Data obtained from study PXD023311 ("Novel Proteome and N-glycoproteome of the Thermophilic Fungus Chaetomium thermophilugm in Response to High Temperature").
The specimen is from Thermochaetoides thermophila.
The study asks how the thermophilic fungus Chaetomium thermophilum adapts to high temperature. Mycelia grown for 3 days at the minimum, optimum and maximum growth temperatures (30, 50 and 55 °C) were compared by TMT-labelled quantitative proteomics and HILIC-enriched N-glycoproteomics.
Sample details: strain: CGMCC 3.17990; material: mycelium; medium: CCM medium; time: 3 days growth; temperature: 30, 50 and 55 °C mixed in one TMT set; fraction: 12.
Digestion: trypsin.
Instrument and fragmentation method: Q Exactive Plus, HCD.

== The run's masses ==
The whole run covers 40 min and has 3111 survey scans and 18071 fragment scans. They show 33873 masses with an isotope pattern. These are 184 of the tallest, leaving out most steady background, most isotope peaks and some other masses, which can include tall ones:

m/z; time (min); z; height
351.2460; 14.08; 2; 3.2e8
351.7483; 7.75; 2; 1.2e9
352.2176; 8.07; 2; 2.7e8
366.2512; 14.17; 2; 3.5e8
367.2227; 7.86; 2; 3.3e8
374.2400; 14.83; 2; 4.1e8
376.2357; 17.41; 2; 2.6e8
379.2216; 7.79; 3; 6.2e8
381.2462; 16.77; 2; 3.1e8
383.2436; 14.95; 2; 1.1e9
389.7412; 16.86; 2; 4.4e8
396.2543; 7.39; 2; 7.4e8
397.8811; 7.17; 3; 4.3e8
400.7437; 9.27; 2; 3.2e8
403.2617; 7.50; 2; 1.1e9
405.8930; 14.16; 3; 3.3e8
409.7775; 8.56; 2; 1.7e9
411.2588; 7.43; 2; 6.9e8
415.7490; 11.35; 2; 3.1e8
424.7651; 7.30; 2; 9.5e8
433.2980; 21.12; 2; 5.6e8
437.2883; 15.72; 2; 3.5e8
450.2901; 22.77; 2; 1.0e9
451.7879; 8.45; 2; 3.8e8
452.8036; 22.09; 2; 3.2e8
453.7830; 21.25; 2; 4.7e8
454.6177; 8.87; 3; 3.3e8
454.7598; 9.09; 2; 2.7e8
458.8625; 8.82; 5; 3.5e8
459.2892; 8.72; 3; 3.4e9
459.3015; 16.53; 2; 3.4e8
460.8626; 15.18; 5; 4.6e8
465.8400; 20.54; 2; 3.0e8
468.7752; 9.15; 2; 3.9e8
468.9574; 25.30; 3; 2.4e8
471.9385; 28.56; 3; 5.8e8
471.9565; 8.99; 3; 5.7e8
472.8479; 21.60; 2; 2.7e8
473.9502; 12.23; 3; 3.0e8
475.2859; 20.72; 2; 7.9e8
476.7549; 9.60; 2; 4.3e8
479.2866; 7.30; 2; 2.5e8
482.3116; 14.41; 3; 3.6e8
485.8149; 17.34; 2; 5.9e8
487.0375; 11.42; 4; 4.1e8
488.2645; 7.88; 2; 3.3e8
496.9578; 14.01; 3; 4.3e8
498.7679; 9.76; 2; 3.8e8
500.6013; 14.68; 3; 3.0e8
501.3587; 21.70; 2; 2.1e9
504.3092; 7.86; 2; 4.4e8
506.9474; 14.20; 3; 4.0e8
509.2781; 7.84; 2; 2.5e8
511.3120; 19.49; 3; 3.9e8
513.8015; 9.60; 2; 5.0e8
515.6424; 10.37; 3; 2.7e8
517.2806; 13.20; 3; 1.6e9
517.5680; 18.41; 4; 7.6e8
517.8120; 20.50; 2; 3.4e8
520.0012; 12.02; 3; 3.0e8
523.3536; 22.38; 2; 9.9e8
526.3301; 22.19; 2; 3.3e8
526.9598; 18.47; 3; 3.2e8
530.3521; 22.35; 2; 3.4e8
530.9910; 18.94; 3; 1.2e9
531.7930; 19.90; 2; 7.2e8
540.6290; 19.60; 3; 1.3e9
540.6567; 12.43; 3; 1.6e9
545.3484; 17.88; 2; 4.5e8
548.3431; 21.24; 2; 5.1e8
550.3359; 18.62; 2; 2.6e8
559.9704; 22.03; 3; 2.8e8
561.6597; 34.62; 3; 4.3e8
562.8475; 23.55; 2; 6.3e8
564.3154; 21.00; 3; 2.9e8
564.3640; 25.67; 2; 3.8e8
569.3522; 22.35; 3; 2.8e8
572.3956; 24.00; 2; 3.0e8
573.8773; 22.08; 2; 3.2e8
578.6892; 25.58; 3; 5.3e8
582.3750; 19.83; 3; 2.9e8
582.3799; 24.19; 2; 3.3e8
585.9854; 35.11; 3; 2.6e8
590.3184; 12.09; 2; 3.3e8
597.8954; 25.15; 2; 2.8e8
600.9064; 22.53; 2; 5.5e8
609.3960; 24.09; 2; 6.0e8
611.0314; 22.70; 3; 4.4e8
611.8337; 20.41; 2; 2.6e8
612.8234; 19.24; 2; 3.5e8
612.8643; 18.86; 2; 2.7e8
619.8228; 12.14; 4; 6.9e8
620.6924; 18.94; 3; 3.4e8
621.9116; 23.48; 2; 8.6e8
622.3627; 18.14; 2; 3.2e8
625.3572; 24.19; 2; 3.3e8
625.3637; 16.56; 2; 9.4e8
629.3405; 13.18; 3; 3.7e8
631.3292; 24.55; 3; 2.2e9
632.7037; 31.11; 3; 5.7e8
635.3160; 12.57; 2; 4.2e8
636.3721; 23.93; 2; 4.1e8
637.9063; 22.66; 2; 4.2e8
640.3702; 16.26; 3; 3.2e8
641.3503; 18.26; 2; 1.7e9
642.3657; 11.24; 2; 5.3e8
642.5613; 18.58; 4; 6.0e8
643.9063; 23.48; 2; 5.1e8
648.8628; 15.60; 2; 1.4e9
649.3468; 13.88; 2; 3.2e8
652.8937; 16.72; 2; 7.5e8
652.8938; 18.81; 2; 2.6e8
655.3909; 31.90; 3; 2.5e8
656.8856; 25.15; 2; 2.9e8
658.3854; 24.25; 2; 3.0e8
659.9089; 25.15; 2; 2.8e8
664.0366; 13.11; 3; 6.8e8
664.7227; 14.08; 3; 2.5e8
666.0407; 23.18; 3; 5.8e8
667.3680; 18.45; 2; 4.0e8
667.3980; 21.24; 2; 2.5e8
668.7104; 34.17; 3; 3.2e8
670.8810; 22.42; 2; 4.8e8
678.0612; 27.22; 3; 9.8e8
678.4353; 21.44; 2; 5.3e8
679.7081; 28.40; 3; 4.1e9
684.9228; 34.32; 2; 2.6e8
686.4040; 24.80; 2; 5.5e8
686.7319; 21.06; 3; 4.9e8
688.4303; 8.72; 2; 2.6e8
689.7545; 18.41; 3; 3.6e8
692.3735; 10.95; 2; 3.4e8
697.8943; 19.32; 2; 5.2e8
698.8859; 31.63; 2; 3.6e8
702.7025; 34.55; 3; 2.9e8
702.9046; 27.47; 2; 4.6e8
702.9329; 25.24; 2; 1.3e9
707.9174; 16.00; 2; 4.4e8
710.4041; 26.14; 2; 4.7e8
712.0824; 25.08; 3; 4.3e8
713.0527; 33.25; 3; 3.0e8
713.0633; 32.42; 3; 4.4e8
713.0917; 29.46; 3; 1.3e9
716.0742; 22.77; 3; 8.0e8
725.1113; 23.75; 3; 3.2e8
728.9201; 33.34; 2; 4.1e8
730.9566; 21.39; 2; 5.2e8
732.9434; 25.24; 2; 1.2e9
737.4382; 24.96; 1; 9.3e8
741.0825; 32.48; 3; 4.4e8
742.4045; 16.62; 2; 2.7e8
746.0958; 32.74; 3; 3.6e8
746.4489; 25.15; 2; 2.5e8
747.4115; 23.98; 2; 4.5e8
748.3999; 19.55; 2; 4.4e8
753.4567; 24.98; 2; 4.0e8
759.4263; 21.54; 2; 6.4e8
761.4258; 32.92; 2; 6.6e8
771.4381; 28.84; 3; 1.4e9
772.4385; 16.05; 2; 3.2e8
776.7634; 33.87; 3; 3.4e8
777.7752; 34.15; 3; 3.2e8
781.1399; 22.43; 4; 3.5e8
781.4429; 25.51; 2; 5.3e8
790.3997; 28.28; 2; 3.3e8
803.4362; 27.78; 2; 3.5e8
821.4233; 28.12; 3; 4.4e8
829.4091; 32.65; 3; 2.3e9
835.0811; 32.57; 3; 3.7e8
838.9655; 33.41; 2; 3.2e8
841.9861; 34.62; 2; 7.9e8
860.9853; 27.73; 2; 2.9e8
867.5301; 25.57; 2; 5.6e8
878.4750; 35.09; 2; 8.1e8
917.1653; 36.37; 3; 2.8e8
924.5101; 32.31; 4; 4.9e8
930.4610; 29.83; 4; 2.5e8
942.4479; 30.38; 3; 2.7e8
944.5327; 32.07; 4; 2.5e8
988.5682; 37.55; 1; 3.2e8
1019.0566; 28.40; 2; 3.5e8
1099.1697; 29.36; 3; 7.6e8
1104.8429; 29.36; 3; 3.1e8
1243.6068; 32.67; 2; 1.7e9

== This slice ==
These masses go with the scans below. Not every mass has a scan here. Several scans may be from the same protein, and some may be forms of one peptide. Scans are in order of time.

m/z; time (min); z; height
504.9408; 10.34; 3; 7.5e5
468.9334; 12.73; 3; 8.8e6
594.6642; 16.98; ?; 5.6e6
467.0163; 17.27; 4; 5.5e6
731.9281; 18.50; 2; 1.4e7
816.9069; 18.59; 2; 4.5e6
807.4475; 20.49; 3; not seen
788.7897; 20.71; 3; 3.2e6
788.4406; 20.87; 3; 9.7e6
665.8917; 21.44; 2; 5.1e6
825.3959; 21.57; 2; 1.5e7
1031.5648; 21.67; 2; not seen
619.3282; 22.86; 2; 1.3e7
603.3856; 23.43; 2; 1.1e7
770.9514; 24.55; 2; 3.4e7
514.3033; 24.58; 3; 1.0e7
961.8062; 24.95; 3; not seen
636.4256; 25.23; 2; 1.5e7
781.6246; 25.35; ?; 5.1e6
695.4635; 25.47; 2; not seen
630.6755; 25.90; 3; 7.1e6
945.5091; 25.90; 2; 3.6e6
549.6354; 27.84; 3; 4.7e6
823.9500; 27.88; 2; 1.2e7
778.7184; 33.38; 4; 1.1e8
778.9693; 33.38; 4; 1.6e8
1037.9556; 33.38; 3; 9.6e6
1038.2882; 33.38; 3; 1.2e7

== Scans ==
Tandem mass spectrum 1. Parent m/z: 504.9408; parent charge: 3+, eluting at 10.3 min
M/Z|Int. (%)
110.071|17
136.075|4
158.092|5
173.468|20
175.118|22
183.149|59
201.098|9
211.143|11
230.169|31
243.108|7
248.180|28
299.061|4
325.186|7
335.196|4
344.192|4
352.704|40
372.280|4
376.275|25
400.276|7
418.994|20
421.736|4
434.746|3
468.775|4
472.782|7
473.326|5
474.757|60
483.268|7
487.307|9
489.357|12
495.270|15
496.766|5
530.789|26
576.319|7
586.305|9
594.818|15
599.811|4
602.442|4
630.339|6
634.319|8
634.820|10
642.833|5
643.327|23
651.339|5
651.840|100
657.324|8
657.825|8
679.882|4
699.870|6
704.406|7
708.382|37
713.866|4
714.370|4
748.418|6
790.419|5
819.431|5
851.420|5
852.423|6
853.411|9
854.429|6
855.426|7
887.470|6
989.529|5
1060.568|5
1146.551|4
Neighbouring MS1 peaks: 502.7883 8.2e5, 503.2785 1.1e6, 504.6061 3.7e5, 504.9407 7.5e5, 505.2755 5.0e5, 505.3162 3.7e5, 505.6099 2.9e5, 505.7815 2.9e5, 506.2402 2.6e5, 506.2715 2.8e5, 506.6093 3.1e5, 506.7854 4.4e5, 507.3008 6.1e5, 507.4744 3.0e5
Best hit: none found

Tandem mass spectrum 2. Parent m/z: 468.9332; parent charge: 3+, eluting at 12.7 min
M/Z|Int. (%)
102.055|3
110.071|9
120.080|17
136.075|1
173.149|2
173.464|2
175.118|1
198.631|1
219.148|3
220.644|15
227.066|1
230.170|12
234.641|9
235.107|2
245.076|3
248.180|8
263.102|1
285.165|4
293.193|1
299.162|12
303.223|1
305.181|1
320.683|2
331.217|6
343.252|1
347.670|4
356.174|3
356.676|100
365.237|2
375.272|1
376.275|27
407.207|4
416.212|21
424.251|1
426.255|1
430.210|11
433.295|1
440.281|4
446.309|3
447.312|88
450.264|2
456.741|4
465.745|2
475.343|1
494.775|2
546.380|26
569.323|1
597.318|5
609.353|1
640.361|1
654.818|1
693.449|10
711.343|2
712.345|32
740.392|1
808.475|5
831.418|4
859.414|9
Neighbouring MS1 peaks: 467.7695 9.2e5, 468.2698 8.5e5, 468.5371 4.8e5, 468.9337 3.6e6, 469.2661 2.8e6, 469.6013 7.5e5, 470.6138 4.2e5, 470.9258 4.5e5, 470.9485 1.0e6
Best hit: (tmt)-THEDFVAK(tmt)
ID confidence: 99%
Source protein: Phytocyanin domain-containing protein (CTHT_0036010, G0S736, Chaetomium thermophilum)
Peak assignments: 376.275 y1; 447.312 y2; 546.380 y3; 693.449 y4; 808.475 y5; 331.217 b1; 234.641 b2(2+); 597.318 b3; 299.162 b3(2+); 712.345 b4; 356.676 b4(2+); 859.414 b5; 430.210 b5(2+); 450.264 b2-H2O; 347.670 b4-H2O(2+); 303.223 a1; 440.281 a2; 569.323 a3; 831.418 a5; 227.066 internal ED-H2O; 235.107 internal DF-CO; 245.076 internal ED; 263.102 internal DF; 102.055 imm E; 110.071 imm H; 120.080 imm F; 230.170 whole tag

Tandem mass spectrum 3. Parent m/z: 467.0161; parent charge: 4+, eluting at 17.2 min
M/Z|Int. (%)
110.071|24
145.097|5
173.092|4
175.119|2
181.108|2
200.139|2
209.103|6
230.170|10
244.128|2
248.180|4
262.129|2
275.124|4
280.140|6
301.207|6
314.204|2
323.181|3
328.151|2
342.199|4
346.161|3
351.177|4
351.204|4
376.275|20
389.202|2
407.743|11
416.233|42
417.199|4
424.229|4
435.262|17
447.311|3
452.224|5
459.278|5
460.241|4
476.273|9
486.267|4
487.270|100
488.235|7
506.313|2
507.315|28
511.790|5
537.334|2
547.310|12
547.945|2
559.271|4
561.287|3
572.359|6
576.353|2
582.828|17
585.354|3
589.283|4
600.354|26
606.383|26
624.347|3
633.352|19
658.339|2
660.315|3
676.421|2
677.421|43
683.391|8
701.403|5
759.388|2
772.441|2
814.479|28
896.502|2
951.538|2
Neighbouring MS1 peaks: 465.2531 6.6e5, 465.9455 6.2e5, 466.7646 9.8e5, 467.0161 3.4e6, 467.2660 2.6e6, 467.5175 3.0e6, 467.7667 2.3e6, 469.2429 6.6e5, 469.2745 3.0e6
Best hit: (tmt)-AN(deam)AITAAAHHAVMK(tmt)
ID confidence: 99%
Source protein: Xaa-Pro aminopeptidase (CTHT_0021370, G0S3I4, Chaetomium thermophilum)
Peak assignments: 376.275 y1; 507.315 y2; 606.383 y3; 677.421 y4; 814.479 y5; 407.743 y5(2+); 951.538 y6; 476.273 y6(2+); 511.790 y7(2+); 547.310 y8(2+); 582.828 y9(2+); 633.352 y10(2+); 301.207 b1; 416.233 b2; 487.270 b3; 600.354 b4; 701.403 b5; 772.441 b6; 624.347 y10-H2O(2+); 683.391 b5-H2O; 896.502 b8-H2O; 459.278 a3; 572.359 a4; 145.097 internal TA-CO; 173.092 internal TA; 181.108 internal AH-CO; 209.103 internal AH; 244.128 internal TAA; 275.124 internal HH; 280.140 internal AAH; 346.161 internal AHH; 351.177 internal AAAH; 417.199 internal AAHH; 110.071 imm H; 230.170 whole tag

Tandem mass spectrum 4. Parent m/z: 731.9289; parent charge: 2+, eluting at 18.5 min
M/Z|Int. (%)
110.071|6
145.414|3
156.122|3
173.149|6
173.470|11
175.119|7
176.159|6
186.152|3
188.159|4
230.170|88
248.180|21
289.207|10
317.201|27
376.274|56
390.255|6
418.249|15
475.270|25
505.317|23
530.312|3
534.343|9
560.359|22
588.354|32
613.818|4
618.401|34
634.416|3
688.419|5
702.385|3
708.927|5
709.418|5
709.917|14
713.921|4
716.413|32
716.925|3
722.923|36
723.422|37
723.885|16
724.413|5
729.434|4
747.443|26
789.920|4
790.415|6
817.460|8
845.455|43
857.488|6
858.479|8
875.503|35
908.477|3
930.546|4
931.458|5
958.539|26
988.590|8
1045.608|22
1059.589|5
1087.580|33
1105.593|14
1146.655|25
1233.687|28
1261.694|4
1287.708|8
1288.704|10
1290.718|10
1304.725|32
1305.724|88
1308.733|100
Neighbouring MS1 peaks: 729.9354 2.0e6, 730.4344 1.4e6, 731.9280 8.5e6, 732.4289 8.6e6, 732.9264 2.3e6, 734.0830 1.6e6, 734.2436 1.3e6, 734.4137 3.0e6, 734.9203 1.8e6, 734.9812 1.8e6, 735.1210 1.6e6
Best hit: (tmt)-STGIQELEK(tmt)
ID confidence: 99%
Source protein: Trafficking protein particle complex subunit (CTHT_0069300, G0SHA4, Chaetomium thermophilum)
Peak assignments: 376.274 y1; 505.317 y2; 618.401 y3; 747.443 y4; 875.503 y5; 988.590 y6; 1045.608 y7; 1146.655 y8; 317.201 b1; 418.249 b2; 475.270 b3; 588.354 b4; 716.413 b5; 845.455 b6; 958.539 b7; 1087.580 b8; 729.434 y4-H2O; 857.488 y5-H2O; 858.479 y5-NH3; 289.207 a1; 390.255 a2; 560.359 a4; 688.419 a5; 817.460 a6; 930.546 a7; 1059.589 a8; 722.923 precursor-H2O(2+); 723.422 precursor-NH3(2+); 230.170 whole tag

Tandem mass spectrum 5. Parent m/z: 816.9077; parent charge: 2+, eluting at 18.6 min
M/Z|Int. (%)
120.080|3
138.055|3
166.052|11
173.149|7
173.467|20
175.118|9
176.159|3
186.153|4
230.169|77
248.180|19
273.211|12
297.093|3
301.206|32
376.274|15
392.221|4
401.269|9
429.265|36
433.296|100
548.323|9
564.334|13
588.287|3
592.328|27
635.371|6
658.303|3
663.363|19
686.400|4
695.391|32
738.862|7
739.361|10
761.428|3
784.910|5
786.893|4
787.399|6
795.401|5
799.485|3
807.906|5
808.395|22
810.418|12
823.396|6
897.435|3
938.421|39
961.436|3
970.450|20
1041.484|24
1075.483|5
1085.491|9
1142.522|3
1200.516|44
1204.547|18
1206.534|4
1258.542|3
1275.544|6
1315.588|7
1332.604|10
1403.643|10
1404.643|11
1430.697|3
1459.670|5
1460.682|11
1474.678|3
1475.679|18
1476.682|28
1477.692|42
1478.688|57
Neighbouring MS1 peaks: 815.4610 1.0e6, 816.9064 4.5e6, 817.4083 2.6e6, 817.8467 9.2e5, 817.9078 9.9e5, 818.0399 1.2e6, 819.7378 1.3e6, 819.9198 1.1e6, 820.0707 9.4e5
Best hit: (tmt)-AQYAC(cam)DFN(deam)GK(tmt)
ID confidence: 99%
Source protein: 1,3-beta-glucanosyltransferase (CTHT_0068680, G0SH48, Chaetomium thermophilum)
Peak assignments: 376.274 y1; 433.296 y2; 548.323 y3; 695.391 y4; 810.418 y5; 970.450 y6; 1041.484 y7; 1204.547 y8; 1332.604 y9; 301.206 b1; 429.265 b2; 592.328 b3; 663.363 b4; 823.396 b5; 938.421 b6; 1085.491 b7; 1200.516 b8; 1315.588 y9-NH3; 273.211 a1; 401.269 a2; 564.334 a3; 635.371 a4; 795.401 a5; 807.906 precursor-H2O(2+); 808.395 precursor-NH3(2+); 120.080 imm F; 230.169 whole tag

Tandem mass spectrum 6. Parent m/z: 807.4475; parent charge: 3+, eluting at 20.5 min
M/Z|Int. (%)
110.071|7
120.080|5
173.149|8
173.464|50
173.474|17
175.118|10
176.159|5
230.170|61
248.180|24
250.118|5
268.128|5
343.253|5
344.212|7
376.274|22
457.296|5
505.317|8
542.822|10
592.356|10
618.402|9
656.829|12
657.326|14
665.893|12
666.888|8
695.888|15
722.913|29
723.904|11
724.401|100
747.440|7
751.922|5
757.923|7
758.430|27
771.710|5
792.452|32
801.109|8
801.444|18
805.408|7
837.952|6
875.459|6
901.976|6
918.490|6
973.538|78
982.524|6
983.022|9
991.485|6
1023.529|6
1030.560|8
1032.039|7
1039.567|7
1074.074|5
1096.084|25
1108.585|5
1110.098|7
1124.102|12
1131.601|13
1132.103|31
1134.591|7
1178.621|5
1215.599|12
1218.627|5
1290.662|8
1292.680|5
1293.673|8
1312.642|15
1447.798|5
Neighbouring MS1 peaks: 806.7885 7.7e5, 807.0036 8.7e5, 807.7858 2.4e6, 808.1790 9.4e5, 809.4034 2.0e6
Best hit: (tmt)-NLSC(cam)TIK(tmt)D(cam)PEELEK(tmt)
ID confidence: 90%
Source protein: Xaa-Pro aminopeptidase (CTHT_0021370, G0S3I4, Chaetomium thermophilum)
Peak assignments: 376.274 y1; 505.317 y2; 618.402 y3; 747.440 y4; 973.538 y6; 751.922 y8(2+); 982.524 y12(2+); 344.212 b1; 457.296 b2; 805.408 b5; 918.490 b6; 1447.798 b8; 724.401 b8(2+); 901.976 b11(2+); 1030.560 y13-NH3(2+); 801.444 precursor-H2O(3+); 230.170 whole tag; 983.022 y12(2+) 13C

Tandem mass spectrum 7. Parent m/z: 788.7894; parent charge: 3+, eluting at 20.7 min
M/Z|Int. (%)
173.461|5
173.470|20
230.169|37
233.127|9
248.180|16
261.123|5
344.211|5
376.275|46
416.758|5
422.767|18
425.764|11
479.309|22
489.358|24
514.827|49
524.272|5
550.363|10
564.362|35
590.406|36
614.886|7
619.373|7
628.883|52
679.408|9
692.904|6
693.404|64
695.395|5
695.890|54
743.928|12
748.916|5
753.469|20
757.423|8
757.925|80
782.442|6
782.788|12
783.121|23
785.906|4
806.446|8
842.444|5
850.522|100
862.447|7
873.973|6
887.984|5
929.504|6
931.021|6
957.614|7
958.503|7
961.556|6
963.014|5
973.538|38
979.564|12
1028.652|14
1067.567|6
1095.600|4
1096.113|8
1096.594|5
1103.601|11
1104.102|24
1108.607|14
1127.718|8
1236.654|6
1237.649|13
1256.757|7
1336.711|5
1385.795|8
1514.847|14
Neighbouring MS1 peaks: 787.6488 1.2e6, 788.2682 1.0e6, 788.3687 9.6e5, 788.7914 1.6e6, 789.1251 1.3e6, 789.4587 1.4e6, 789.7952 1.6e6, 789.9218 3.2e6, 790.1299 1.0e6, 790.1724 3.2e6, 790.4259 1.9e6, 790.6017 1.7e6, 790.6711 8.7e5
Best hit: (tmt)-K(tmt)QELAVEEEPYTIK(tmt)
ID confidence: 99%
Source protein: SET domain-containing protein (CTHT_0030360, G0S3R6, Chaetomium thermophilum)
Peak assignments: 376.275 y1; 489.358 y2; 590.406 y3; 753.469 y4; 850.522 y5; 425.764 y5(2+); 979.564 y6; 1108.607 y7; 1237.649 y8; 1336.711 y9; 422.767 b3(2+); 957.614 b4; 479.309 b4(2+); 1028.652 b5; 514.827 b5(2+); 1127.718 b6; 564.362 b6(2+); 1256.757 b7; 628.883 b7(2+); 1385.795 b8; 693.404 b8(2+); 1514.847 b9; 757.925 b9(2+); 806.446 b10(2+); 887.984 b11(2+); 416.758 y5-H2O(2+); 961.556 y6-H2O; 748.916 b9-H2O(2+); 929.504 b12-H2O(2+); 782.788 precursor-H2O(3+); 783.121 precursor-NH3(3+); 233.127 internal PY-CO; 261.123 internal PY; 230.169 whole tag

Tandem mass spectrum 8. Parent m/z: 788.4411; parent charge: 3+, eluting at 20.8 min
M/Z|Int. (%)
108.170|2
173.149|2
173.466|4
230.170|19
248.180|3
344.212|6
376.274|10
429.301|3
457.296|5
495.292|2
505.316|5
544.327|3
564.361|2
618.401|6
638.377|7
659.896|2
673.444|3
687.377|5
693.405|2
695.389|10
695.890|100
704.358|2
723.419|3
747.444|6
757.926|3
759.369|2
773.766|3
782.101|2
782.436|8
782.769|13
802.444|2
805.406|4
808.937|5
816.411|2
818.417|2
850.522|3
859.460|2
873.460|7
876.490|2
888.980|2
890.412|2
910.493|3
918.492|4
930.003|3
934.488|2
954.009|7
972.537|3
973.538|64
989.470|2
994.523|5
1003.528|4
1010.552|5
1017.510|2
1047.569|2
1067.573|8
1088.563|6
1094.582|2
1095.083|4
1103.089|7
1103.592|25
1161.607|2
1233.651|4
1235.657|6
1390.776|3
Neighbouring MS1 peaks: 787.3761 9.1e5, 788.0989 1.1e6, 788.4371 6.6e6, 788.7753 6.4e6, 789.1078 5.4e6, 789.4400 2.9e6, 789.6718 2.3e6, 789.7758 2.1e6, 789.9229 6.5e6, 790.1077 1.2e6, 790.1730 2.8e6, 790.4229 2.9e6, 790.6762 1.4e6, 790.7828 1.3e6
Compared with scan 6, this peptide measures about 57.02 Da lighter. Recurring here: scan 6's b2, b5, b6, y1, y2, y3, y4 and y6. Moved by the same mass, divided by the ion's charge: scan 6's b8 to 1390.776, b8(2+) to 695.890, b11(2+) to 873.460, y8(2+) to 723.419, y12(2+) to 954.009.
Best hit: (tmt)-NLSC(cam)TIK(tmt)DPEELEK(tmt)
ID confidence: 99%
Source protein: Xaa-Pro aminopeptidase (CTHT_0021370, G0S3I4, Chaetomium thermophilum)
Peak assignments: 376.274 y1; 505.316 y2; 618.401 y3; 747.444 y4; 876.490 y5; 973.538 y6; 1088.563 y7; 723.419 y8(2+); 910.493 y11(2+); 954.009 y12(2+); 1010.552 y13(2+); 344.212 b1; 457.296 b2; 544.327 b3; 704.358 b4; 805.406 b5; 918.492 b6; 638.377 b7(2+); 1390.776 b8; 695.890 b8(2+); 808.937 b10(2+); 873.460 b11(2+); 930.003 b12(2+); 994.523 b13(2+); 859.460 y5-NH3; 687.377 b8-NH3(2+); 429.301 a2; 782.436 precursor-H2O(3+); 782.769 precursor-NH3(3+); 230.170 whole tag

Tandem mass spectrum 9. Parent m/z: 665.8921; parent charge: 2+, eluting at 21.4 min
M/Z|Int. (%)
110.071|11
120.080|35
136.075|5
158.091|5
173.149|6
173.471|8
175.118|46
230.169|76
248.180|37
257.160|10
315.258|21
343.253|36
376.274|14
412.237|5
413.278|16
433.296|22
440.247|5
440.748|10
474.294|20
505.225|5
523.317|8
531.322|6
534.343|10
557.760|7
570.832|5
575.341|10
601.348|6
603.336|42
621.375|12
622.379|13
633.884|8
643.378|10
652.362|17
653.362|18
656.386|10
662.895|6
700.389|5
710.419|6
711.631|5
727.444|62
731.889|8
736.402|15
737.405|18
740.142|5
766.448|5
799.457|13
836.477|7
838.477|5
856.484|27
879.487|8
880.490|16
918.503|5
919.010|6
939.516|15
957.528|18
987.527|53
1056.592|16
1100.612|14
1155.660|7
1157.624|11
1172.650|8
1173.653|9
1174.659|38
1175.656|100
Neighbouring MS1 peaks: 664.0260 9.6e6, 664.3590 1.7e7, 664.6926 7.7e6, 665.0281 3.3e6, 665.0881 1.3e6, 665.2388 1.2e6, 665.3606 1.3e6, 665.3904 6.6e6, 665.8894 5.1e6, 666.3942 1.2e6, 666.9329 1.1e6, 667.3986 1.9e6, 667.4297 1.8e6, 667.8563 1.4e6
Best hit: (tmt)-IMEPVGTVVR via the M+1 peak
ID confidence: 99%
Source protein: Phytocyanin domain-containing protein (CTHT_0036010, G0S736, Chaetomium thermophilum)
Peak assignments: 175.118 y1; 531.322 y5; 727.444 y7; 987.527 y9; 343.253 b1; 474.294 b2; 603.336 b3; 700.389 b4; 799.457 b5; 856.484 b6; 957.528 b7; 1056.592 b8; 1155.660 b9; 158.091 y1-NH3; 257.160 y2-NH3; 710.419 y7-NH3; 939.516 b7-H2O; 315.258 a1; 575.341 a3; 656.386 precursor-H2O(2+); 230.169 whole tag

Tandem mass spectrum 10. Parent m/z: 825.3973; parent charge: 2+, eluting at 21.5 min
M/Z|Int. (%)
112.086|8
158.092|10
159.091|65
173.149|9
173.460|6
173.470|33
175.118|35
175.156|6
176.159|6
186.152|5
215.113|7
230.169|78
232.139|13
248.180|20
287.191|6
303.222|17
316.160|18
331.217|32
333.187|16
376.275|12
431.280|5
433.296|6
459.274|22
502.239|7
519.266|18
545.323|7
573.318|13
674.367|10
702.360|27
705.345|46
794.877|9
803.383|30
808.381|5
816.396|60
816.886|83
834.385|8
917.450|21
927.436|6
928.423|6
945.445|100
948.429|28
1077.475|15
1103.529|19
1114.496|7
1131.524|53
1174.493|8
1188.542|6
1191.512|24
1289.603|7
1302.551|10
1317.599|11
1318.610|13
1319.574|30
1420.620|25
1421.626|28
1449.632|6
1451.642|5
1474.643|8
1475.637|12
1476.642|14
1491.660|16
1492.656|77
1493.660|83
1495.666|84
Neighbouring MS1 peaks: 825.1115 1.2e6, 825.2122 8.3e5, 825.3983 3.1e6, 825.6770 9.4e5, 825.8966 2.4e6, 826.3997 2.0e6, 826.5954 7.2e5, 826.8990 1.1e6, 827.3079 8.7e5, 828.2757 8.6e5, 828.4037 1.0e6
Best hit: (tmt)-TQNENEWWTGR
ID confidence: 99%
Source protein: Putative hmp1 protein (CTHT_0051240, G0SDC0, Chaetomium thermophilum)
Peak assignments: 175.118 y1; 232.139 y2; 333.187 y3; 519.266 y4; 705.345 y5; 834.385 y6; 948.429 y7; 1077.475 y8; 1191.512 y9; 1319.574 y10; 331.217 b1; 459.274 b2; 573.318 b3; 702.360 b4; 816.396 b5; 945.445 b6; 1131.524 b7; 1317.599 b8; 158.092 y1-NH3; 215.113 y2-NH3; 316.160 y3-NH3; 502.239 y4-NH3; 1174.493 y9-NH3; 1302.551 y10-NH3; 927.436 b6-H2O; 928.423 b6-NH3; 1114.496 b7-NH3; 303.222 a1; 431.280 a2; 545.323 a3; 674.367 a4; 917.450 a6; 1103.529 a7; 1289.603 a8; 816.886 precursor-NH3(2+); 112.086 imm R-NH3; 159.091 imm W; 230.169 whole tag; 1318.610 b8 13C

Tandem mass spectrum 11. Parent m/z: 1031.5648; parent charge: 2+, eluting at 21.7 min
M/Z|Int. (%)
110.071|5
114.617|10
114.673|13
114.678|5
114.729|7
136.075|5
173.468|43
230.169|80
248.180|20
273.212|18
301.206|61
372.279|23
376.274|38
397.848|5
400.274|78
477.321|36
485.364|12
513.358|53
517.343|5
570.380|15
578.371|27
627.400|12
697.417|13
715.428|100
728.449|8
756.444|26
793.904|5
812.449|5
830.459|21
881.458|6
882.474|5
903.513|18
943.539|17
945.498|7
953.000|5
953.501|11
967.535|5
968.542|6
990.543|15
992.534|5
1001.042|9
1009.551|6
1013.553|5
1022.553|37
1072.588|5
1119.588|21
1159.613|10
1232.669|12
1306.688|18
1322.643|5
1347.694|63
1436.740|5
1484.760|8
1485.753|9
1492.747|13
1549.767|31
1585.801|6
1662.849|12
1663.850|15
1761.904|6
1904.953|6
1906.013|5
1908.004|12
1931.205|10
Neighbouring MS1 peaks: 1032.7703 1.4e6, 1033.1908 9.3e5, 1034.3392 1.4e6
Best hit: (tmt)-AVIGGEFSEIDHTTK(tmt)
ID confidence: 99%
Source protein: WSC domain-containing protein (CTHT_0037010, G0S7P0, Chaetomium thermophilum)
Peak assignments: 376.274 y1; 477.321 y2; 578.371 y3; 715.428 y4; 830.459 y5; 943.539 y6; 1072.588 y7; 1159.613 y8; 1306.688 y9; 1492.747 y11; 1549.767 y12; 1662.849 y13; 1761.904 y14; 881.458 y14(2+); 301.206 b1; 400.274 b2; 513.358 b3; 570.380 b4; 627.400 b5; 756.444 b6; 903.513 b7; 990.543 b8; 1119.588 b9; 1232.669 b10; 1347.694 b11; 1484.760 b12; 1585.801 b13; 697.417 y4-H2O; 812.449 y5-H2O; 273.212 a1; 372.279 a2; 485.364 a3; 728.449 a6; 1022.553 precursor-H2O(2+); 110.071 imm H; 230.169 whole tag; 1485.753 b12 13C; 1663.850 y13 13C

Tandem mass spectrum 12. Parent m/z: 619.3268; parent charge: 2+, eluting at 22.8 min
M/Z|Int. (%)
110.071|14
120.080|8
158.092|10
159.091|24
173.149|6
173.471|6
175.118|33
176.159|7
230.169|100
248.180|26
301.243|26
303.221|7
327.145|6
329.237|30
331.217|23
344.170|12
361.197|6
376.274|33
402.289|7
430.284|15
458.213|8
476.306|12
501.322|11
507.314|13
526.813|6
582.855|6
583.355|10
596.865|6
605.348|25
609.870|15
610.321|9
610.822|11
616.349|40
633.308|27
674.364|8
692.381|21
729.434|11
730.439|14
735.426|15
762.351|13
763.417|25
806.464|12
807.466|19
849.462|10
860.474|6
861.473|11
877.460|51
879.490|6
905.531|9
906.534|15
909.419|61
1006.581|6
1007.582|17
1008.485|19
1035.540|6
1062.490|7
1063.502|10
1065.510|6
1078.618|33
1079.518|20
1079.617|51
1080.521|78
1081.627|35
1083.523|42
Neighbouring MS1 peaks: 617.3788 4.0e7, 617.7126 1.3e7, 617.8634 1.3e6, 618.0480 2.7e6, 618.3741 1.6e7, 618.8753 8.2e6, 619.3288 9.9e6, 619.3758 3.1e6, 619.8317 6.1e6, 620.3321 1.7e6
Best hit: (tmt)-VFESANWR
ID confidence: 99%
Source protein: Alpha,alpha-trehalose phosphate synthase subunit-like protein (CTHT_0055710, G0SC30, Chaetomium thermophilum)
Peak assignments: 175.118 y1; 361.197 y2; 633.308 y5; 762.351 y6; 909.419 y7; 329.237 b1; 476.306 b2; 605.348 b3; 692.381 b4; 763.417 b5; 877.460 b6; 158.092 y1-NH3; 344.170 y2-NH3; 458.213 y3-NH3; 674.364 b4-H2O; 301.243 a1; 849.462 a6; 610.321 precursor-H2O(2+); 120.080 imm F; 159.091 imm W; 230.169 whole tag; 610.822 precursor-H2O(2+) 13C
Likely also present: (tmt)-TVADLMK(tmt)/2 at m/z 618.37, with 376.274 y1; 430.284 b2; 501.322 b3; 507.314 y2; 616.349 b4; 729.434 b5; 735.426 y4; 806.464 y5; 860.474 b6; 905.531 y6

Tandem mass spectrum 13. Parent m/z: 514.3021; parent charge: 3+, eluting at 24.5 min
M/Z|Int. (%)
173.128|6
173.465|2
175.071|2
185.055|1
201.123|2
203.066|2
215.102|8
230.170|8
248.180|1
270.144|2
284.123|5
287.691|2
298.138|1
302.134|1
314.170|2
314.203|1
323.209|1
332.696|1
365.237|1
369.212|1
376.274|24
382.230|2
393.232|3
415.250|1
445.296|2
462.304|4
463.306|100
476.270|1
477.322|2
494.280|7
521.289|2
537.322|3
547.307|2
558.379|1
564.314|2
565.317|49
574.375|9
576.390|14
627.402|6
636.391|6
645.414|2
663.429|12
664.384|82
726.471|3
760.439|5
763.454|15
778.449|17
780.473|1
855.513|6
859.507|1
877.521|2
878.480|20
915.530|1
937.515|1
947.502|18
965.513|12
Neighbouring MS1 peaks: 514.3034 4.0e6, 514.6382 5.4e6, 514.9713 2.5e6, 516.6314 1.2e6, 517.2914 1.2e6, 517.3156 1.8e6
Best hit: (tmt)-YTAVVDSLSK(tmt)
ID confidence: 99%
Source protein: 1,3-beta-glucanosyltransferase (CTHT_0068680, G0SH48, Chaetomium thermophilum)
Peak assignments: 376.274 y1; 463.306 y2; 576.390 y3; 663.429 y4; 778.449 y5; 877.521 y6; 393.232 b1; 494.280 b2; 565.317 b3; 664.384 b4; 763.454 b5; 878.480 b6; 965.513 b7; 445.296 y2-H2O; 558.379 y3-H2O; 645.414 y4-H2O; 323.209 y4-H2O(2+); 760.439 y5-H2O; 859.507 y6-H2O; 476.270 b2-H2O; 547.307 b3-H2O; 947.502 b7-H2O; 365.237 a1; 537.322 a3; 636.391 a4; 937.515 a7; 173.128 internal SL-CO; 175.071 internal DS-CO; 185.055 internal DS-H2O; 201.123 internal SL; 203.066 internal DS; 215.102 internal VD; 284.123 internal VDS-H2O; 302.134 internal VDS; 314.170 internal VVD; 230.170 whole tag
Likely also present: (tmt)-GQVLVELPTK(tmt)/3 at m/z 514.66, with 415.250 b2; 477.322 y2; 574.375 y3; 627.402 b4; 726.471 b5; 855.513 b6

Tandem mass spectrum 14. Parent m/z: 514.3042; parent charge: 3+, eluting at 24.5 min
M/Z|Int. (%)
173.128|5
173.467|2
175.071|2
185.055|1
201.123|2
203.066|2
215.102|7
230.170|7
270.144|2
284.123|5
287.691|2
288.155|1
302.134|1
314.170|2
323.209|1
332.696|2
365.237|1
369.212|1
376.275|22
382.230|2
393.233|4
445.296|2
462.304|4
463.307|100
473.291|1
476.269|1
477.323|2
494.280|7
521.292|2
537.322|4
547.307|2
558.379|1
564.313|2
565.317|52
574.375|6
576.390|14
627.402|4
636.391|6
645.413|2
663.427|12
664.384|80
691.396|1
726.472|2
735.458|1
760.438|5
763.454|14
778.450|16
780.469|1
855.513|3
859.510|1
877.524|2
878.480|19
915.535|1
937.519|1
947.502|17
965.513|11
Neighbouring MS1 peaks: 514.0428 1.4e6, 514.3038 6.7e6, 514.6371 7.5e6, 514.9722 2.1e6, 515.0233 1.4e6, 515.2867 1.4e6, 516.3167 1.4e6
The same precursor as scan 13 and at about the same time. Recurring here: that scan's b6, b7, y1, y2, y3, y4, y5 and y6.
Best hit: (tmt)-YTAVVDSLSK(tmt)
ID confidence: 99%
Source protein: 1,3-beta-glucanosyltransferase (CTHT_0068680, G0SH48, Chaetomium thermophilum)
Peak assignments: 376.275 y1; 463.307 y2; 576.390 y3; 663.427 y4; 778.450 y5; 877.524 y6; 393.233 b1; 494.280 b2; 565.317 b3; 664.384 b4; 763.454 b5; 878.480 b6; 965.513 b7; 445.296 y2-H2O; 558.379 y3-H2O; 645.413 y4-H2O; 323.209 y4-H2O(2+); 760.438 y5-H2O; 859.510 y6-H2O; 476.269 b2-H2O; 547.307 b3-H2O; 947.502 b7-H2O; 365.237 a1; 537.322 a3; 636.391 a4; 735.458 a5; 937.519 a7; 173.128 internal SL-CO; 175.071 internal DS-CO; 185.055 internal DS-H2O; 201.123 internal SL; 203.066 internal DS; 215.102 internal VD; 270.144 internal SLS-H2O; 284.123 internal VDS-H2O; 288.155 internal SLS; 302.134 internal VDS; 314.170 internal VVD; 230.170 whole tag
Likely also present: (tmt)-GQVLVELPTK(tmt)/3 at m/z 514.66, with 477.323 y2; 574.375 y3; 627.402 b4; 726.472 b5; 855.513 b6

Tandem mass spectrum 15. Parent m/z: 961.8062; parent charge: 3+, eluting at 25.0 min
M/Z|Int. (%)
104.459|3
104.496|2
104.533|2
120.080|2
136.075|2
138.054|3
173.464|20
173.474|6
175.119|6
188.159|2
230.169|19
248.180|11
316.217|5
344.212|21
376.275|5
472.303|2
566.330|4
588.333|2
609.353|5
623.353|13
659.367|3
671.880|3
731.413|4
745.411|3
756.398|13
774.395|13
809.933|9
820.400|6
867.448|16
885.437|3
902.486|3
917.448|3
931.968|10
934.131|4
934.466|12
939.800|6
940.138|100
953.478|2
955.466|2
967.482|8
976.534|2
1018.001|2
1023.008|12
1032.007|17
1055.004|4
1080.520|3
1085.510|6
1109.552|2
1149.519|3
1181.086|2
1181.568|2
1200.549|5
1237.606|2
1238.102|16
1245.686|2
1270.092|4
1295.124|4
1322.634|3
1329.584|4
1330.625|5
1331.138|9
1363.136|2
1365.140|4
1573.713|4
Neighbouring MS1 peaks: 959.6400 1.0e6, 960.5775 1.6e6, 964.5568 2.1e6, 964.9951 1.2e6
Best hit: (tmt)-NPFADK(tmt)NPFEDEAEPSNLSM(ox)R via the M+1 peak
ID confidence: 99%
Source protein: Acid phosphatase-like protein (CTHT_0038450, G0S8K9, Chaetomium thermophilum)
Peak assignments: 175.119 y1; 820.400 y7; 1149.519 y10; 1055.004 y16(2+); 1270.092 y20(2+); 344.212 b1; 588.333 b3; 659.367 b4; 774.395 b5; 566.330 b6(2+); 1245.686 b7; 623.353 b7(2+); 671.880 b8(2+); 745.411 b9(2+); 809.933 b10(2+); 867.448 b11(2+); 931.968 b12(2+); 967.482 b13(2+); 1032.007 b14(2+); 1080.520 b15(2+); 1181.086 b17(2+); 1237.606 b18(2+); 756.398 y7-CH4SO; 885.437 y8-CH4SO; 1200.549 y11-CH4SO; 1329.584 y12-CH4SO; 1573.713 y14-CH4SO; 1238.102 y20-CH4SO(2+); 1023.008 b14-H2O(2+); 316.217 a1; 940.138 precursor-CH4SO(3+); 955.466 precursor-H2O(3+); 902.486 internal PFADK(tmt)N; 120.080 imm F; 230.169 whole tag

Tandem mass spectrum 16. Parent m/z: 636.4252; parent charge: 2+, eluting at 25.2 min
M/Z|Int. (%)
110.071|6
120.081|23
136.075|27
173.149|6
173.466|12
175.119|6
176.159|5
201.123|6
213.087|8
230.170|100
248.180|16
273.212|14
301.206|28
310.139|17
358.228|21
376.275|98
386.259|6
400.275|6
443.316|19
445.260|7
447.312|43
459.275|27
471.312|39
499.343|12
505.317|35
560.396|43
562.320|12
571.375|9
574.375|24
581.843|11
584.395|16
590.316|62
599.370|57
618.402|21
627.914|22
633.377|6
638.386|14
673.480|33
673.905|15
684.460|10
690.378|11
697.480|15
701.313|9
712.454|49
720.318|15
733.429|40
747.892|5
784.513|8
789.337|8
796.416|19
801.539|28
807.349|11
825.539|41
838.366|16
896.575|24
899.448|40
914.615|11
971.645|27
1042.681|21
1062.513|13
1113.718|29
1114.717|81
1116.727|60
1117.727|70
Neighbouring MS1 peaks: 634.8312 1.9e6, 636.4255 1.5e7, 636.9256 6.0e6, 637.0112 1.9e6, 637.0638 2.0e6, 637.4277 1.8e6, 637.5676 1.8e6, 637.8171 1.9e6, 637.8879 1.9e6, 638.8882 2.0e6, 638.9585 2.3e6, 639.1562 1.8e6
Best hit: (tmt)-AGLQLLAK(tmt)
ID confidence: 99%
Source protein: Protein transport protein sec16 (CTHT_0067660, G0SGV0, Chaetomium thermophilum)
Peak assignments: 376.275 y1; 447.312 y2; 560.396 y3; 673.480 y4; 801.539 y5; 914.615 y6; 971.645 y7; 301.206 b1; 358.228 b2; 471.312 b3; 599.370 b4; 712.454 b5; 825.539 b6; 896.575 b7; 784.513 y5-NH3; 273.212 a1; 443.316 a3; 571.375 a4; 684.460 a5; 627.914 precursor-NH3(2+); 230.170 whole tag

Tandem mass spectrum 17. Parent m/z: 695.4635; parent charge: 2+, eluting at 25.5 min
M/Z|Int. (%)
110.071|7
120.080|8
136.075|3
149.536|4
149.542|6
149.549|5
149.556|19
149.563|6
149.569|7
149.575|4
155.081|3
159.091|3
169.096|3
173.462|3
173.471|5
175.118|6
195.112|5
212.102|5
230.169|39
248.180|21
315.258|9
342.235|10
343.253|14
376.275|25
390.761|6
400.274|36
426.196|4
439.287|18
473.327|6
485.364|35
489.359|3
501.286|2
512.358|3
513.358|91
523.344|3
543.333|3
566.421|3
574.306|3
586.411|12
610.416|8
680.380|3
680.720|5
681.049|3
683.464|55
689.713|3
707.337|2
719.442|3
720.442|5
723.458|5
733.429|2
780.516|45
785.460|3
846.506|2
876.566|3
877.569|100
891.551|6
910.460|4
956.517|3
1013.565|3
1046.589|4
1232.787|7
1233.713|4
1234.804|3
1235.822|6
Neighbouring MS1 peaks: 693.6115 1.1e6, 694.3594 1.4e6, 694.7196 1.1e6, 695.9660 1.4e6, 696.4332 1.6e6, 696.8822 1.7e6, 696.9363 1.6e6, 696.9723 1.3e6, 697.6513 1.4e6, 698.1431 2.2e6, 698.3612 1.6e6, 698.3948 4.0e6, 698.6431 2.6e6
Best hit: (tmt)-LGLPPPPLK(tmt)
ID confidence: 99%
Source protein: Acid phosphatase-like protein (CTHT_0038450, G0S8K9, Chaetomium thermophilum)
Peak assignments: 376.275 y1; 489.359 y2; 586.411 y3; 683.464 y4; 342.235 y4(2+); 780.516 y5; 390.761 y5(2+); 877.569 y6; 439.287 y6(2+); 343.253 b1; 400.274 b2; 513.358 b3; 610.416 b4; 315.258 a1; 485.364 a3; 195.112 internal PP; 230.169 whole tag

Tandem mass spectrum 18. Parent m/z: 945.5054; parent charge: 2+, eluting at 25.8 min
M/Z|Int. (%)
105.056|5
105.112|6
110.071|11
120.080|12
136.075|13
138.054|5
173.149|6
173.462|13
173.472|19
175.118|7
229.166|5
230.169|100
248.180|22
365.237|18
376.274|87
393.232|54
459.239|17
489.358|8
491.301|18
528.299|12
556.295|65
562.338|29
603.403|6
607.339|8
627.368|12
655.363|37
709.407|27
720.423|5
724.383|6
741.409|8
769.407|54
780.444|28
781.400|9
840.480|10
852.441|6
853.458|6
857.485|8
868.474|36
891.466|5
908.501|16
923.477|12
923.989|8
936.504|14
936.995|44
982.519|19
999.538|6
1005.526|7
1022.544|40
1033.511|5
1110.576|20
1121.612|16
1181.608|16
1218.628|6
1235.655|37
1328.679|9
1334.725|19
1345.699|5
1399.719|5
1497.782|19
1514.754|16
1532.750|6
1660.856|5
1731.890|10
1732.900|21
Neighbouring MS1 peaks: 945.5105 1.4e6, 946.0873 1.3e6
Best hit: (tmt)-YYVNVNQAFADK(tmt)
ID confidence: 99%
Source protein: Alpha,alpha-trehalose phosphate synthase subunit-like protein (CTHT_0055710, G0SC30, Chaetomium thermophilum)
Peak assignments: 376.274 y1; 491.301 y2; 562.338 y3; 709.407 y4; 780.444 y5; 908.501 y6; 1022.544 y7; 1121.612 y8; 1235.655 y9; 1334.725 y10; 1497.782 y11; 393.232 b1; 556.295 b2; 655.363 b3; 769.407 b4; 868.474 b5; 982.519 b6; 1110.576 b7; 1181.608 b8; 1328.679 b9; 1399.719 b10; 1514.754 b11; 891.466 y6-NH3; 1005.526 y7-NH3; 1218.628 y9-NH3; 365.237 a1; 528.299 a2; 627.368 a3; 741.409 a4; 840.480 a5; 936.504 precursor-H2O(2+); 936.995 precursor-NH3(2+); 120.080 imm F; 136.075 imm Y; 230.169 whole tag

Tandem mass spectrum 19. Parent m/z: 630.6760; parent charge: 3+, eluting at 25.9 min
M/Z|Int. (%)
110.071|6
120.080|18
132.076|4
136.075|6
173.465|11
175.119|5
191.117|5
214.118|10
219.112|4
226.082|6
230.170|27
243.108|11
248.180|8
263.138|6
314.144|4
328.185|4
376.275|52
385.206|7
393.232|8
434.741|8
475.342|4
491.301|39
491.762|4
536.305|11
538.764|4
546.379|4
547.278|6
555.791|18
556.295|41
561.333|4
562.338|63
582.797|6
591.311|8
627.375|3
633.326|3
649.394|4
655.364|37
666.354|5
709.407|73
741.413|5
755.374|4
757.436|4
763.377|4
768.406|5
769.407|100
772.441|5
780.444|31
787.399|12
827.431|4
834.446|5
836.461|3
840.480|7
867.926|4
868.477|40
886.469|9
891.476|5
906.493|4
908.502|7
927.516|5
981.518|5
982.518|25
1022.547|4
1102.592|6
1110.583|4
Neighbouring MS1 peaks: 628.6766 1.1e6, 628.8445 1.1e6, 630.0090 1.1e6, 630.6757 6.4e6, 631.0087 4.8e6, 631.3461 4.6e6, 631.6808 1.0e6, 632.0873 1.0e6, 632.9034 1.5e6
The same neutral mass as scan 18, at another charge and at about the same time. Recurring here: that scan's b7, y1, y2, y3, y4, y5, y6 and y7.
Best hit: (tmt)-YYVNVNQAFADK(tmt)
ID confidence: 99%
Source protein: Alpha,alpha-trehalose phosphate synthase subunit-like protein (CTHT_0055710, G0SC30, Chaetomium thermophilum)
Peak assignments: 376.275 y1; 491.301 y2; 562.338 y3; 709.407 y4; 780.444 y5; 908.502 y6; 1022.547 y7; 393.232 b1; 556.295 b2; 655.364 b3; 769.407 b4; 868.477 b5; 982.518 b6; 1110.583 b7; 891.476 y6-NH3; 627.375 a3; 741.413 a4; 840.480 a5; 191.117 internal AF-CO; 214.118 internal VN; 219.112 internal AF; 243.108 internal NQ; 263.138 internal YV; 314.144 internal NQA; 120.080 imm F; 136.075 imm Y; 230.170 whole tag

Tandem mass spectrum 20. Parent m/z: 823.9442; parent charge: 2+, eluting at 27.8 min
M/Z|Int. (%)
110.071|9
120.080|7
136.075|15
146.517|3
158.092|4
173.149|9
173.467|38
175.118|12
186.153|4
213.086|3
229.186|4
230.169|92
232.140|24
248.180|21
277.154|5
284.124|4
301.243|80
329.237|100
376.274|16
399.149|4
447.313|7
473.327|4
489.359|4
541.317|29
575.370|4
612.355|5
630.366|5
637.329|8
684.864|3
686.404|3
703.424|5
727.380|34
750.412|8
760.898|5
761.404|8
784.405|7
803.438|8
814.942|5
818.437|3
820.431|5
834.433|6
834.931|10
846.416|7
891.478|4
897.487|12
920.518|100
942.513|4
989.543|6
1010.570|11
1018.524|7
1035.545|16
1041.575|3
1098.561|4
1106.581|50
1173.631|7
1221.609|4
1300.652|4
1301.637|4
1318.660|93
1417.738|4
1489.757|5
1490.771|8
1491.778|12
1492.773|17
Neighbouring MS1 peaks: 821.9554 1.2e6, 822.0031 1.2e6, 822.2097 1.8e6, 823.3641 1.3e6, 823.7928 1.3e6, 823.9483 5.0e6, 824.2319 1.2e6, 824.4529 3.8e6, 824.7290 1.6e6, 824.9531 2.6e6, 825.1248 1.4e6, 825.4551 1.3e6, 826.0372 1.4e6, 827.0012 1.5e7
Best hit: (tmt)-VPDAN(deam)GILYLEGR
ID confidence: 90%
Source protein: Xaa-Pro aminopeptidase (CTHT_0021370, G0S3I4, Chaetomium thermophilum)
Peak assignments: 175.118 y1; 232.140 y2; 637.329 y5; 750.412 y6; 920.518 y8; 1035.545 y9; 1106.581 y10; 1221.609 y11; 1318.660 y12; 329.237 b1; 541.317 b3; 612.355 b4; 727.380 b5; 784.405 b6; 897.487 b7; 1010.570 b8; 1173.631 b9; 158.092 y1-NH3; 1018.524 y9-NH3; 1300.652 y12-H2O; 1301.637 y12-NH3; 301.243 a1; 814.942 precursor-H2O(2+); 213.086 internal PD; 277.154 internal LY; 284.124 internal PDA; 399.149 internal PDAN(deam); 136.075 imm Y; 230.169 whole tag

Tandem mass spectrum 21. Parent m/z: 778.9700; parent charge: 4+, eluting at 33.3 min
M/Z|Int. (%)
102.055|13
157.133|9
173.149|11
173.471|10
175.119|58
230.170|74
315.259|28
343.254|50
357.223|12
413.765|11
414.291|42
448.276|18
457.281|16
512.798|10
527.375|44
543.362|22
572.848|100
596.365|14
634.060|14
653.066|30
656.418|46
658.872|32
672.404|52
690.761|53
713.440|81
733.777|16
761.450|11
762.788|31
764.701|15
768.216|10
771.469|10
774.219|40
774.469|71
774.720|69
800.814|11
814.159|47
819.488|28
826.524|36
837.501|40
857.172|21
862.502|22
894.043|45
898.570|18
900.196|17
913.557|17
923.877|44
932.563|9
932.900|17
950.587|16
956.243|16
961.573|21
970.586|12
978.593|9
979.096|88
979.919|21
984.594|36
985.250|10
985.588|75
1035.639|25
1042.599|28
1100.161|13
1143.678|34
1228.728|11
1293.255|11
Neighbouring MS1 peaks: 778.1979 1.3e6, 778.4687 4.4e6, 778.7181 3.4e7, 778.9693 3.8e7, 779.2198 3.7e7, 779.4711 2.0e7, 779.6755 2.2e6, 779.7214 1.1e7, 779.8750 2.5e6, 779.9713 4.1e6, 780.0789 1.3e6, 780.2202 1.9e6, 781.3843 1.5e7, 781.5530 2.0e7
Best hit: (tmt)-IAIEGLSELGILK(tmt)GDK(tmt)DEILAAR via the M+1 peak
ID confidence: 99%
Source protein: Xaa-Pro aminopeptidase (CTHT_0021370, G0S3I4, Chaetomium thermophilum)
Peak assignments: 175.119 y1; 543.362 y5; 672.404 y6; 572.848 y8(2+); 658.872 y10(2+); 837.501 y11(2+); 894.043 y12(2+); 596.365 y12(3+); 950.587 y13(2+); 634.060 y13(3+); 979.096 y14(2+); 653.066 y14(3+); 1035.639 y15(2+); 690.761 y15(3+); 1100.161 y16(2+); 733.777 y16(3+); 1143.678 y17(2+); 762.788 y17(3+); 1228.728 y19(2+); 819.488 y19(3+); 1293.255 y20(2+); 862.502 y20(3+); 900.196 y21(3+); 923.877 y22(3+); 343.254 b1; 414.291 b2; 527.375 b3; 656.418 b4; 713.440 b5; 826.524 b6; 913.557 b7; 1042.599 b8; 898.570 b13(2+); 984.594 b15(2+); 814.159 b17(3+); 857.172 b18(3+); 932.563 b20(3+); 956.243 b21(3+); 979.919 b22(3+); 970.586 y14-NH3(2+); 315.259 a1; 774.219 precursor-H2O(4+); 774.469 precursor-NH3(4+); 102.055 imm E; 230.170 whole tag; 774.720 precursor-NH3(4+) 13C; 932.900 b20(3+) 13C

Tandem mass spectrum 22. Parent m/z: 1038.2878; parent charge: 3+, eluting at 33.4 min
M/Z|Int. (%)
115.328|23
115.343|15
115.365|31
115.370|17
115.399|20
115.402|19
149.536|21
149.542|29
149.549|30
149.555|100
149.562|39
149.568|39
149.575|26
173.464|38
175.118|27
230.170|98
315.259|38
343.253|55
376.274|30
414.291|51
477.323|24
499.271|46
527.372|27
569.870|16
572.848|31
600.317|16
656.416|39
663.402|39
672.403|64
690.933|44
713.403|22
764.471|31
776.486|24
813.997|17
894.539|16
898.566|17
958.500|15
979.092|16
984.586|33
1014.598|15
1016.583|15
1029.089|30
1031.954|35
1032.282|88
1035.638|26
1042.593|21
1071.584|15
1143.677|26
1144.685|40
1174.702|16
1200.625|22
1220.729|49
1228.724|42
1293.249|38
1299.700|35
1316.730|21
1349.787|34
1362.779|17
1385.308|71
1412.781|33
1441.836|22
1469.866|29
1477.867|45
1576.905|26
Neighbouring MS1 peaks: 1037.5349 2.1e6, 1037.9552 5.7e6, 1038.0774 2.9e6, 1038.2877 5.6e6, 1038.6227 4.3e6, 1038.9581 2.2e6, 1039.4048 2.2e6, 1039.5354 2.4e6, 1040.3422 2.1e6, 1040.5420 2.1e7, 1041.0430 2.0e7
Best hit: (tmt)-IAIEGLSELGILK(tmt)GDK(tmt)DEILAAR via the M+1 peak
ID confidence: 99%
Source protein: Xaa-Pro aminopeptidase (CTHT_0021370, G0S3I4, Chaetomium thermophilum)
Peak assignments: 175.118 y1; 672.403 y6; 1144.685 y8; 572.848 y8(2+); 1316.730 y10; 979.092 y14(2+); 1035.638 y15(2+); 1143.677 y17(2+); 1228.724 y19(2+); 1293.249 y20(2+); 1349.787 y21(2+); 1385.308 y22(2+); 343.253 b1; 414.291 b2; 527.372 b3; 656.416 b4; 1042.593 b8; 898.566 b13(2+); 984.586 b15(2+); 1220.729 b17(2+); 1299.700 y10-NH3; 315.259 a1; 1014.598 a8; 1031.954 precursor-H2O(3+); 1032.282 precursor-NH3(3+); 230.170 whole tag

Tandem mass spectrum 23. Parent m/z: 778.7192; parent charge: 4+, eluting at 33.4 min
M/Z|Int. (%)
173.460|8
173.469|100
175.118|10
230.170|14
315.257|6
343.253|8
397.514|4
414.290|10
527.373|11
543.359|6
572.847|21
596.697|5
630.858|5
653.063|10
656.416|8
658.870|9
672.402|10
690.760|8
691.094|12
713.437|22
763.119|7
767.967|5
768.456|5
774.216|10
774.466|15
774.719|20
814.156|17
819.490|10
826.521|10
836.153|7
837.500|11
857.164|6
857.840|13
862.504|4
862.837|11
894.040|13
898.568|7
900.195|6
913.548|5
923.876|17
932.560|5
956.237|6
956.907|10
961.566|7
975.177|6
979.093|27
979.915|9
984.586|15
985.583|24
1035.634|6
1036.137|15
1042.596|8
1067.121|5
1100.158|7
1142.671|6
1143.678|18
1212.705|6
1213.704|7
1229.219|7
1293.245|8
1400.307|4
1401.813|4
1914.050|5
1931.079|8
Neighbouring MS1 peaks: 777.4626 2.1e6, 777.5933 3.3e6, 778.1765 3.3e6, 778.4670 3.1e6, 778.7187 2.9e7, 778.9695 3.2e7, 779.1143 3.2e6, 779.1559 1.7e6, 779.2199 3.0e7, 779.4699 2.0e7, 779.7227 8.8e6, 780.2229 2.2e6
Best hit: (tmt)-IAIEGLSELGILK(tmt)GDK(tmt)DEILAAR
ID confidence: 99%
Source protein: Xaa-Pro aminopeptidase (CTHT_0021370, G0S3I4, Chaetomium thermophilum)
Peak assignments: 175.118 y1; 543.359 y5; 672.402 y6; 572.847 y8(2+); 658.870 y10(2+); 837.500 y11(2+); 894.040 y12(2+); 979.093 y14(2+); 653.063 y14(3+); 1035.634 y15(2+); 690.760 y15(3+); 1100.158 y16(2+); 1143.678 y17(2+); 819.490 y19(3+); 1293.245 y20(2+); 862.504 y20(3+); 900.195 y21(3+); 923.876 y22(3+); 343.253 b1; 414.290 b2; 527.373 b3; 656.416 b4; 713.437 b5; 826.521 b6; 913.548 b7; 1042.596 b8; 1212.705 b10; 898.568 b13(2+); 984.586 b15(2+); 814.156 b17(3+); 857.164 b18(3+); 932.560 b20(3+); 956.237 b21(3+); 979.915 b22(3+); 315.257 a1; 774.216 precursor-H2O(4+); 774.466 precursor-NH3(4+); 230.170 whole tag; 691.094 y15(3+) 13C; 774.719 precursor-NH3(4+) 13C; 862.837 y20(3+) 13C; 1036.137 y15(2+) 13C; 1213.704 b10 13C

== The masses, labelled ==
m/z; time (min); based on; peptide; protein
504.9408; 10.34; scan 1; unknown; -
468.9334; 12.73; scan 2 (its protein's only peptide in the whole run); (tmt)-THEDFVAK(tmt); Phytocyanin domain-containing protein (G0S736) (rests on one peptide)
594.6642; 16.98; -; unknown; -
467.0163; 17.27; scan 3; (tmt)-AN(deam)AITAAAHHAVMK(tmt); Xaa-Pro aminopeptidase (G0S3I4)
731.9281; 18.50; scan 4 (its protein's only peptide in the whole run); (tmt)-STGIQELEK(tmt); Trafficking protein particle complex subunit (G0SHA4) (rests on one peptide)
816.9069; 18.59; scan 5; (tmt)-AQYAC(cam)DFN(deam)GK(tmt); 1,3-beta-glucanosyltransferase (G0SH48)
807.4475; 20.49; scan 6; (tmt)-NLSC(cam)TIK(tmt)D(cam)PEELEK(tmt); Xaa-Pro aminopeptidase (G0S3I4)
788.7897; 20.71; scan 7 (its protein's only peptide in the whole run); (tmt)-K(tmt)QELAVEEEPYTIK(tmt); SET domain-containing protein (G0S3R6) (rests on one peptide)
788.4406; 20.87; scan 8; (tmt)-NLSC(cam)TIK(tmt)DPEELEK(tmt); Xaa-Pro aminopeptidase (G0S3I4)
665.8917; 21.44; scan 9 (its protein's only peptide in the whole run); (tmt)-IMEPVGTVVR via the M+1 peak; Phytocyanin domain-containing protein (G0S736) (rests on one peptide)
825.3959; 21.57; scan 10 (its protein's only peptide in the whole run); (tmt)-TQNENEWWTGR; Putative hmp1 protein (G0SDC0) (rests on one peptide)
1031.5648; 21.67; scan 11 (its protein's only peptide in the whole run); (tmt)-AVIGGEFSEIDHTTK(tmt); WSC domain-containing protein (G0S7P0) (rests on one peptide)
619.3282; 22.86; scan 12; (tmt)-VFESANWR; Alpha,alpha-trehalose phosphate synthase subunit-like protein (G0SC30)
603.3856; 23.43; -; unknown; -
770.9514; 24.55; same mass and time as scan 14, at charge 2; (tmt)-YTAVVDSLSK(tmt); 1,3-beta-glucanosyltransferase (G0SH48)
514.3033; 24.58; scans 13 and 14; (tmt)-YTAVVDSLSK(tmt); 1,3-beta-glucanosyltransferase (G0SH48)
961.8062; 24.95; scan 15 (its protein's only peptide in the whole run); (tmt)-NPFADK(tmt)NPFEDEAEPSNLSM(ox)R via the M+1 peak; Acid phosphatase-like protein (G0S8K9) (rests on one peptide)
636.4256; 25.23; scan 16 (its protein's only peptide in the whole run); (tmt)-AGLQLLAK(tmt); Protein transport protein sec16 (G0SGV0) (rests on one peptide)
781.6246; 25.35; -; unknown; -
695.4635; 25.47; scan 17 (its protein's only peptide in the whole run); (tmt)-LGLPPPPLK(tmt); Acid phosphatase-like protein (G0S8K9) (rests on one peptide)
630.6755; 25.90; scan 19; (tmt)-YYVNVNQAFADK(tmt); Alpha,alpha-trehalose phosphate synthase subunit-like protein (G0SC30)
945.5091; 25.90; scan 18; (tmt)-YYVNVNQAFADK(tmt); Alpha,alpha-trehalose phosphate synthase subunit-like protein (G0SC30)
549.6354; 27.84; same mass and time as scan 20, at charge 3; (tmt)-VPDAN(deam)GILYLEGR; Xaa-Pro aminopeptidase (G0S3I4)
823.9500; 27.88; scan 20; (tmt)-VPDAN(deam)GILYLEGR; Xaa-Pro aminopeptidase (G0S3I4)
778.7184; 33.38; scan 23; (tmt)-IAIEGLSELGILK(tmt)GDK(tmt)DEILAAR; Xaa-Pro aminopeptidase (G0S3I4)
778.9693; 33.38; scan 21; (tmt)-IAIEGLSELGILK(tmt)GDK(tmt)DEILAAR via the M+1 peak; Xaa-Pro aminopeptidase (G0S3I4)
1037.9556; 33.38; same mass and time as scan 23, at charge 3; (tmt)-IAIEGLSELGILK(tmt)GDK(tmt)DEILAAR; Xaa-Pro aminopeptidase (G0S3I4)
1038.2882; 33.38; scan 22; (tmt)-IAIEGLSELGILK(tmt)GDK(tmt)DEILAAR via the M+1 peak; Xaa-Pro aminopeptidase (G0S3I4)

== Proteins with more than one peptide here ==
- Scans 2 and 9: 2 peptides of Phytocyanin domain-containing protein (CTHT_0036010, G0S736, Chaetomium thermophilum). These scans cover residues 24-33 and 115-122 of its 486 residues.
- Scans 3, 6, 8, 20, 21, 22 and 23: 4 peptides of Xaa-Pro aminopeptidase (CTHT_0021370, G0S3I4, Chaetomium thermophilum). These scans cover residues 30-42, 189-202, 322-344 and 448-461 of its 466 residues.
- Scans 5, 13 and 14: 2 peptides of 1,3-beta-glucanosyltransferase (CTHT_0068680, G0SH48, Chaetomium thermophilum). These scans cover residues 120-129 and 427-436 of its 514 residues.
- Scans 12, 18 and 19: 2 peptides of Alpha,alpha-trehalose phosphate synthase subunit-like protein (CTHT_0055710, G0SC30, Chaetomium thermophilum). These scans cover residues 152-159 and 264-275 of its 905 residues.
- Scans 15 and 17: 2 peptides of Acid phosphatase-like protein (CTHT_0038450, G0S8K9, Chaetomium thermophilum). These scans cover residues 33-41 and 222-242 of its 284 residues.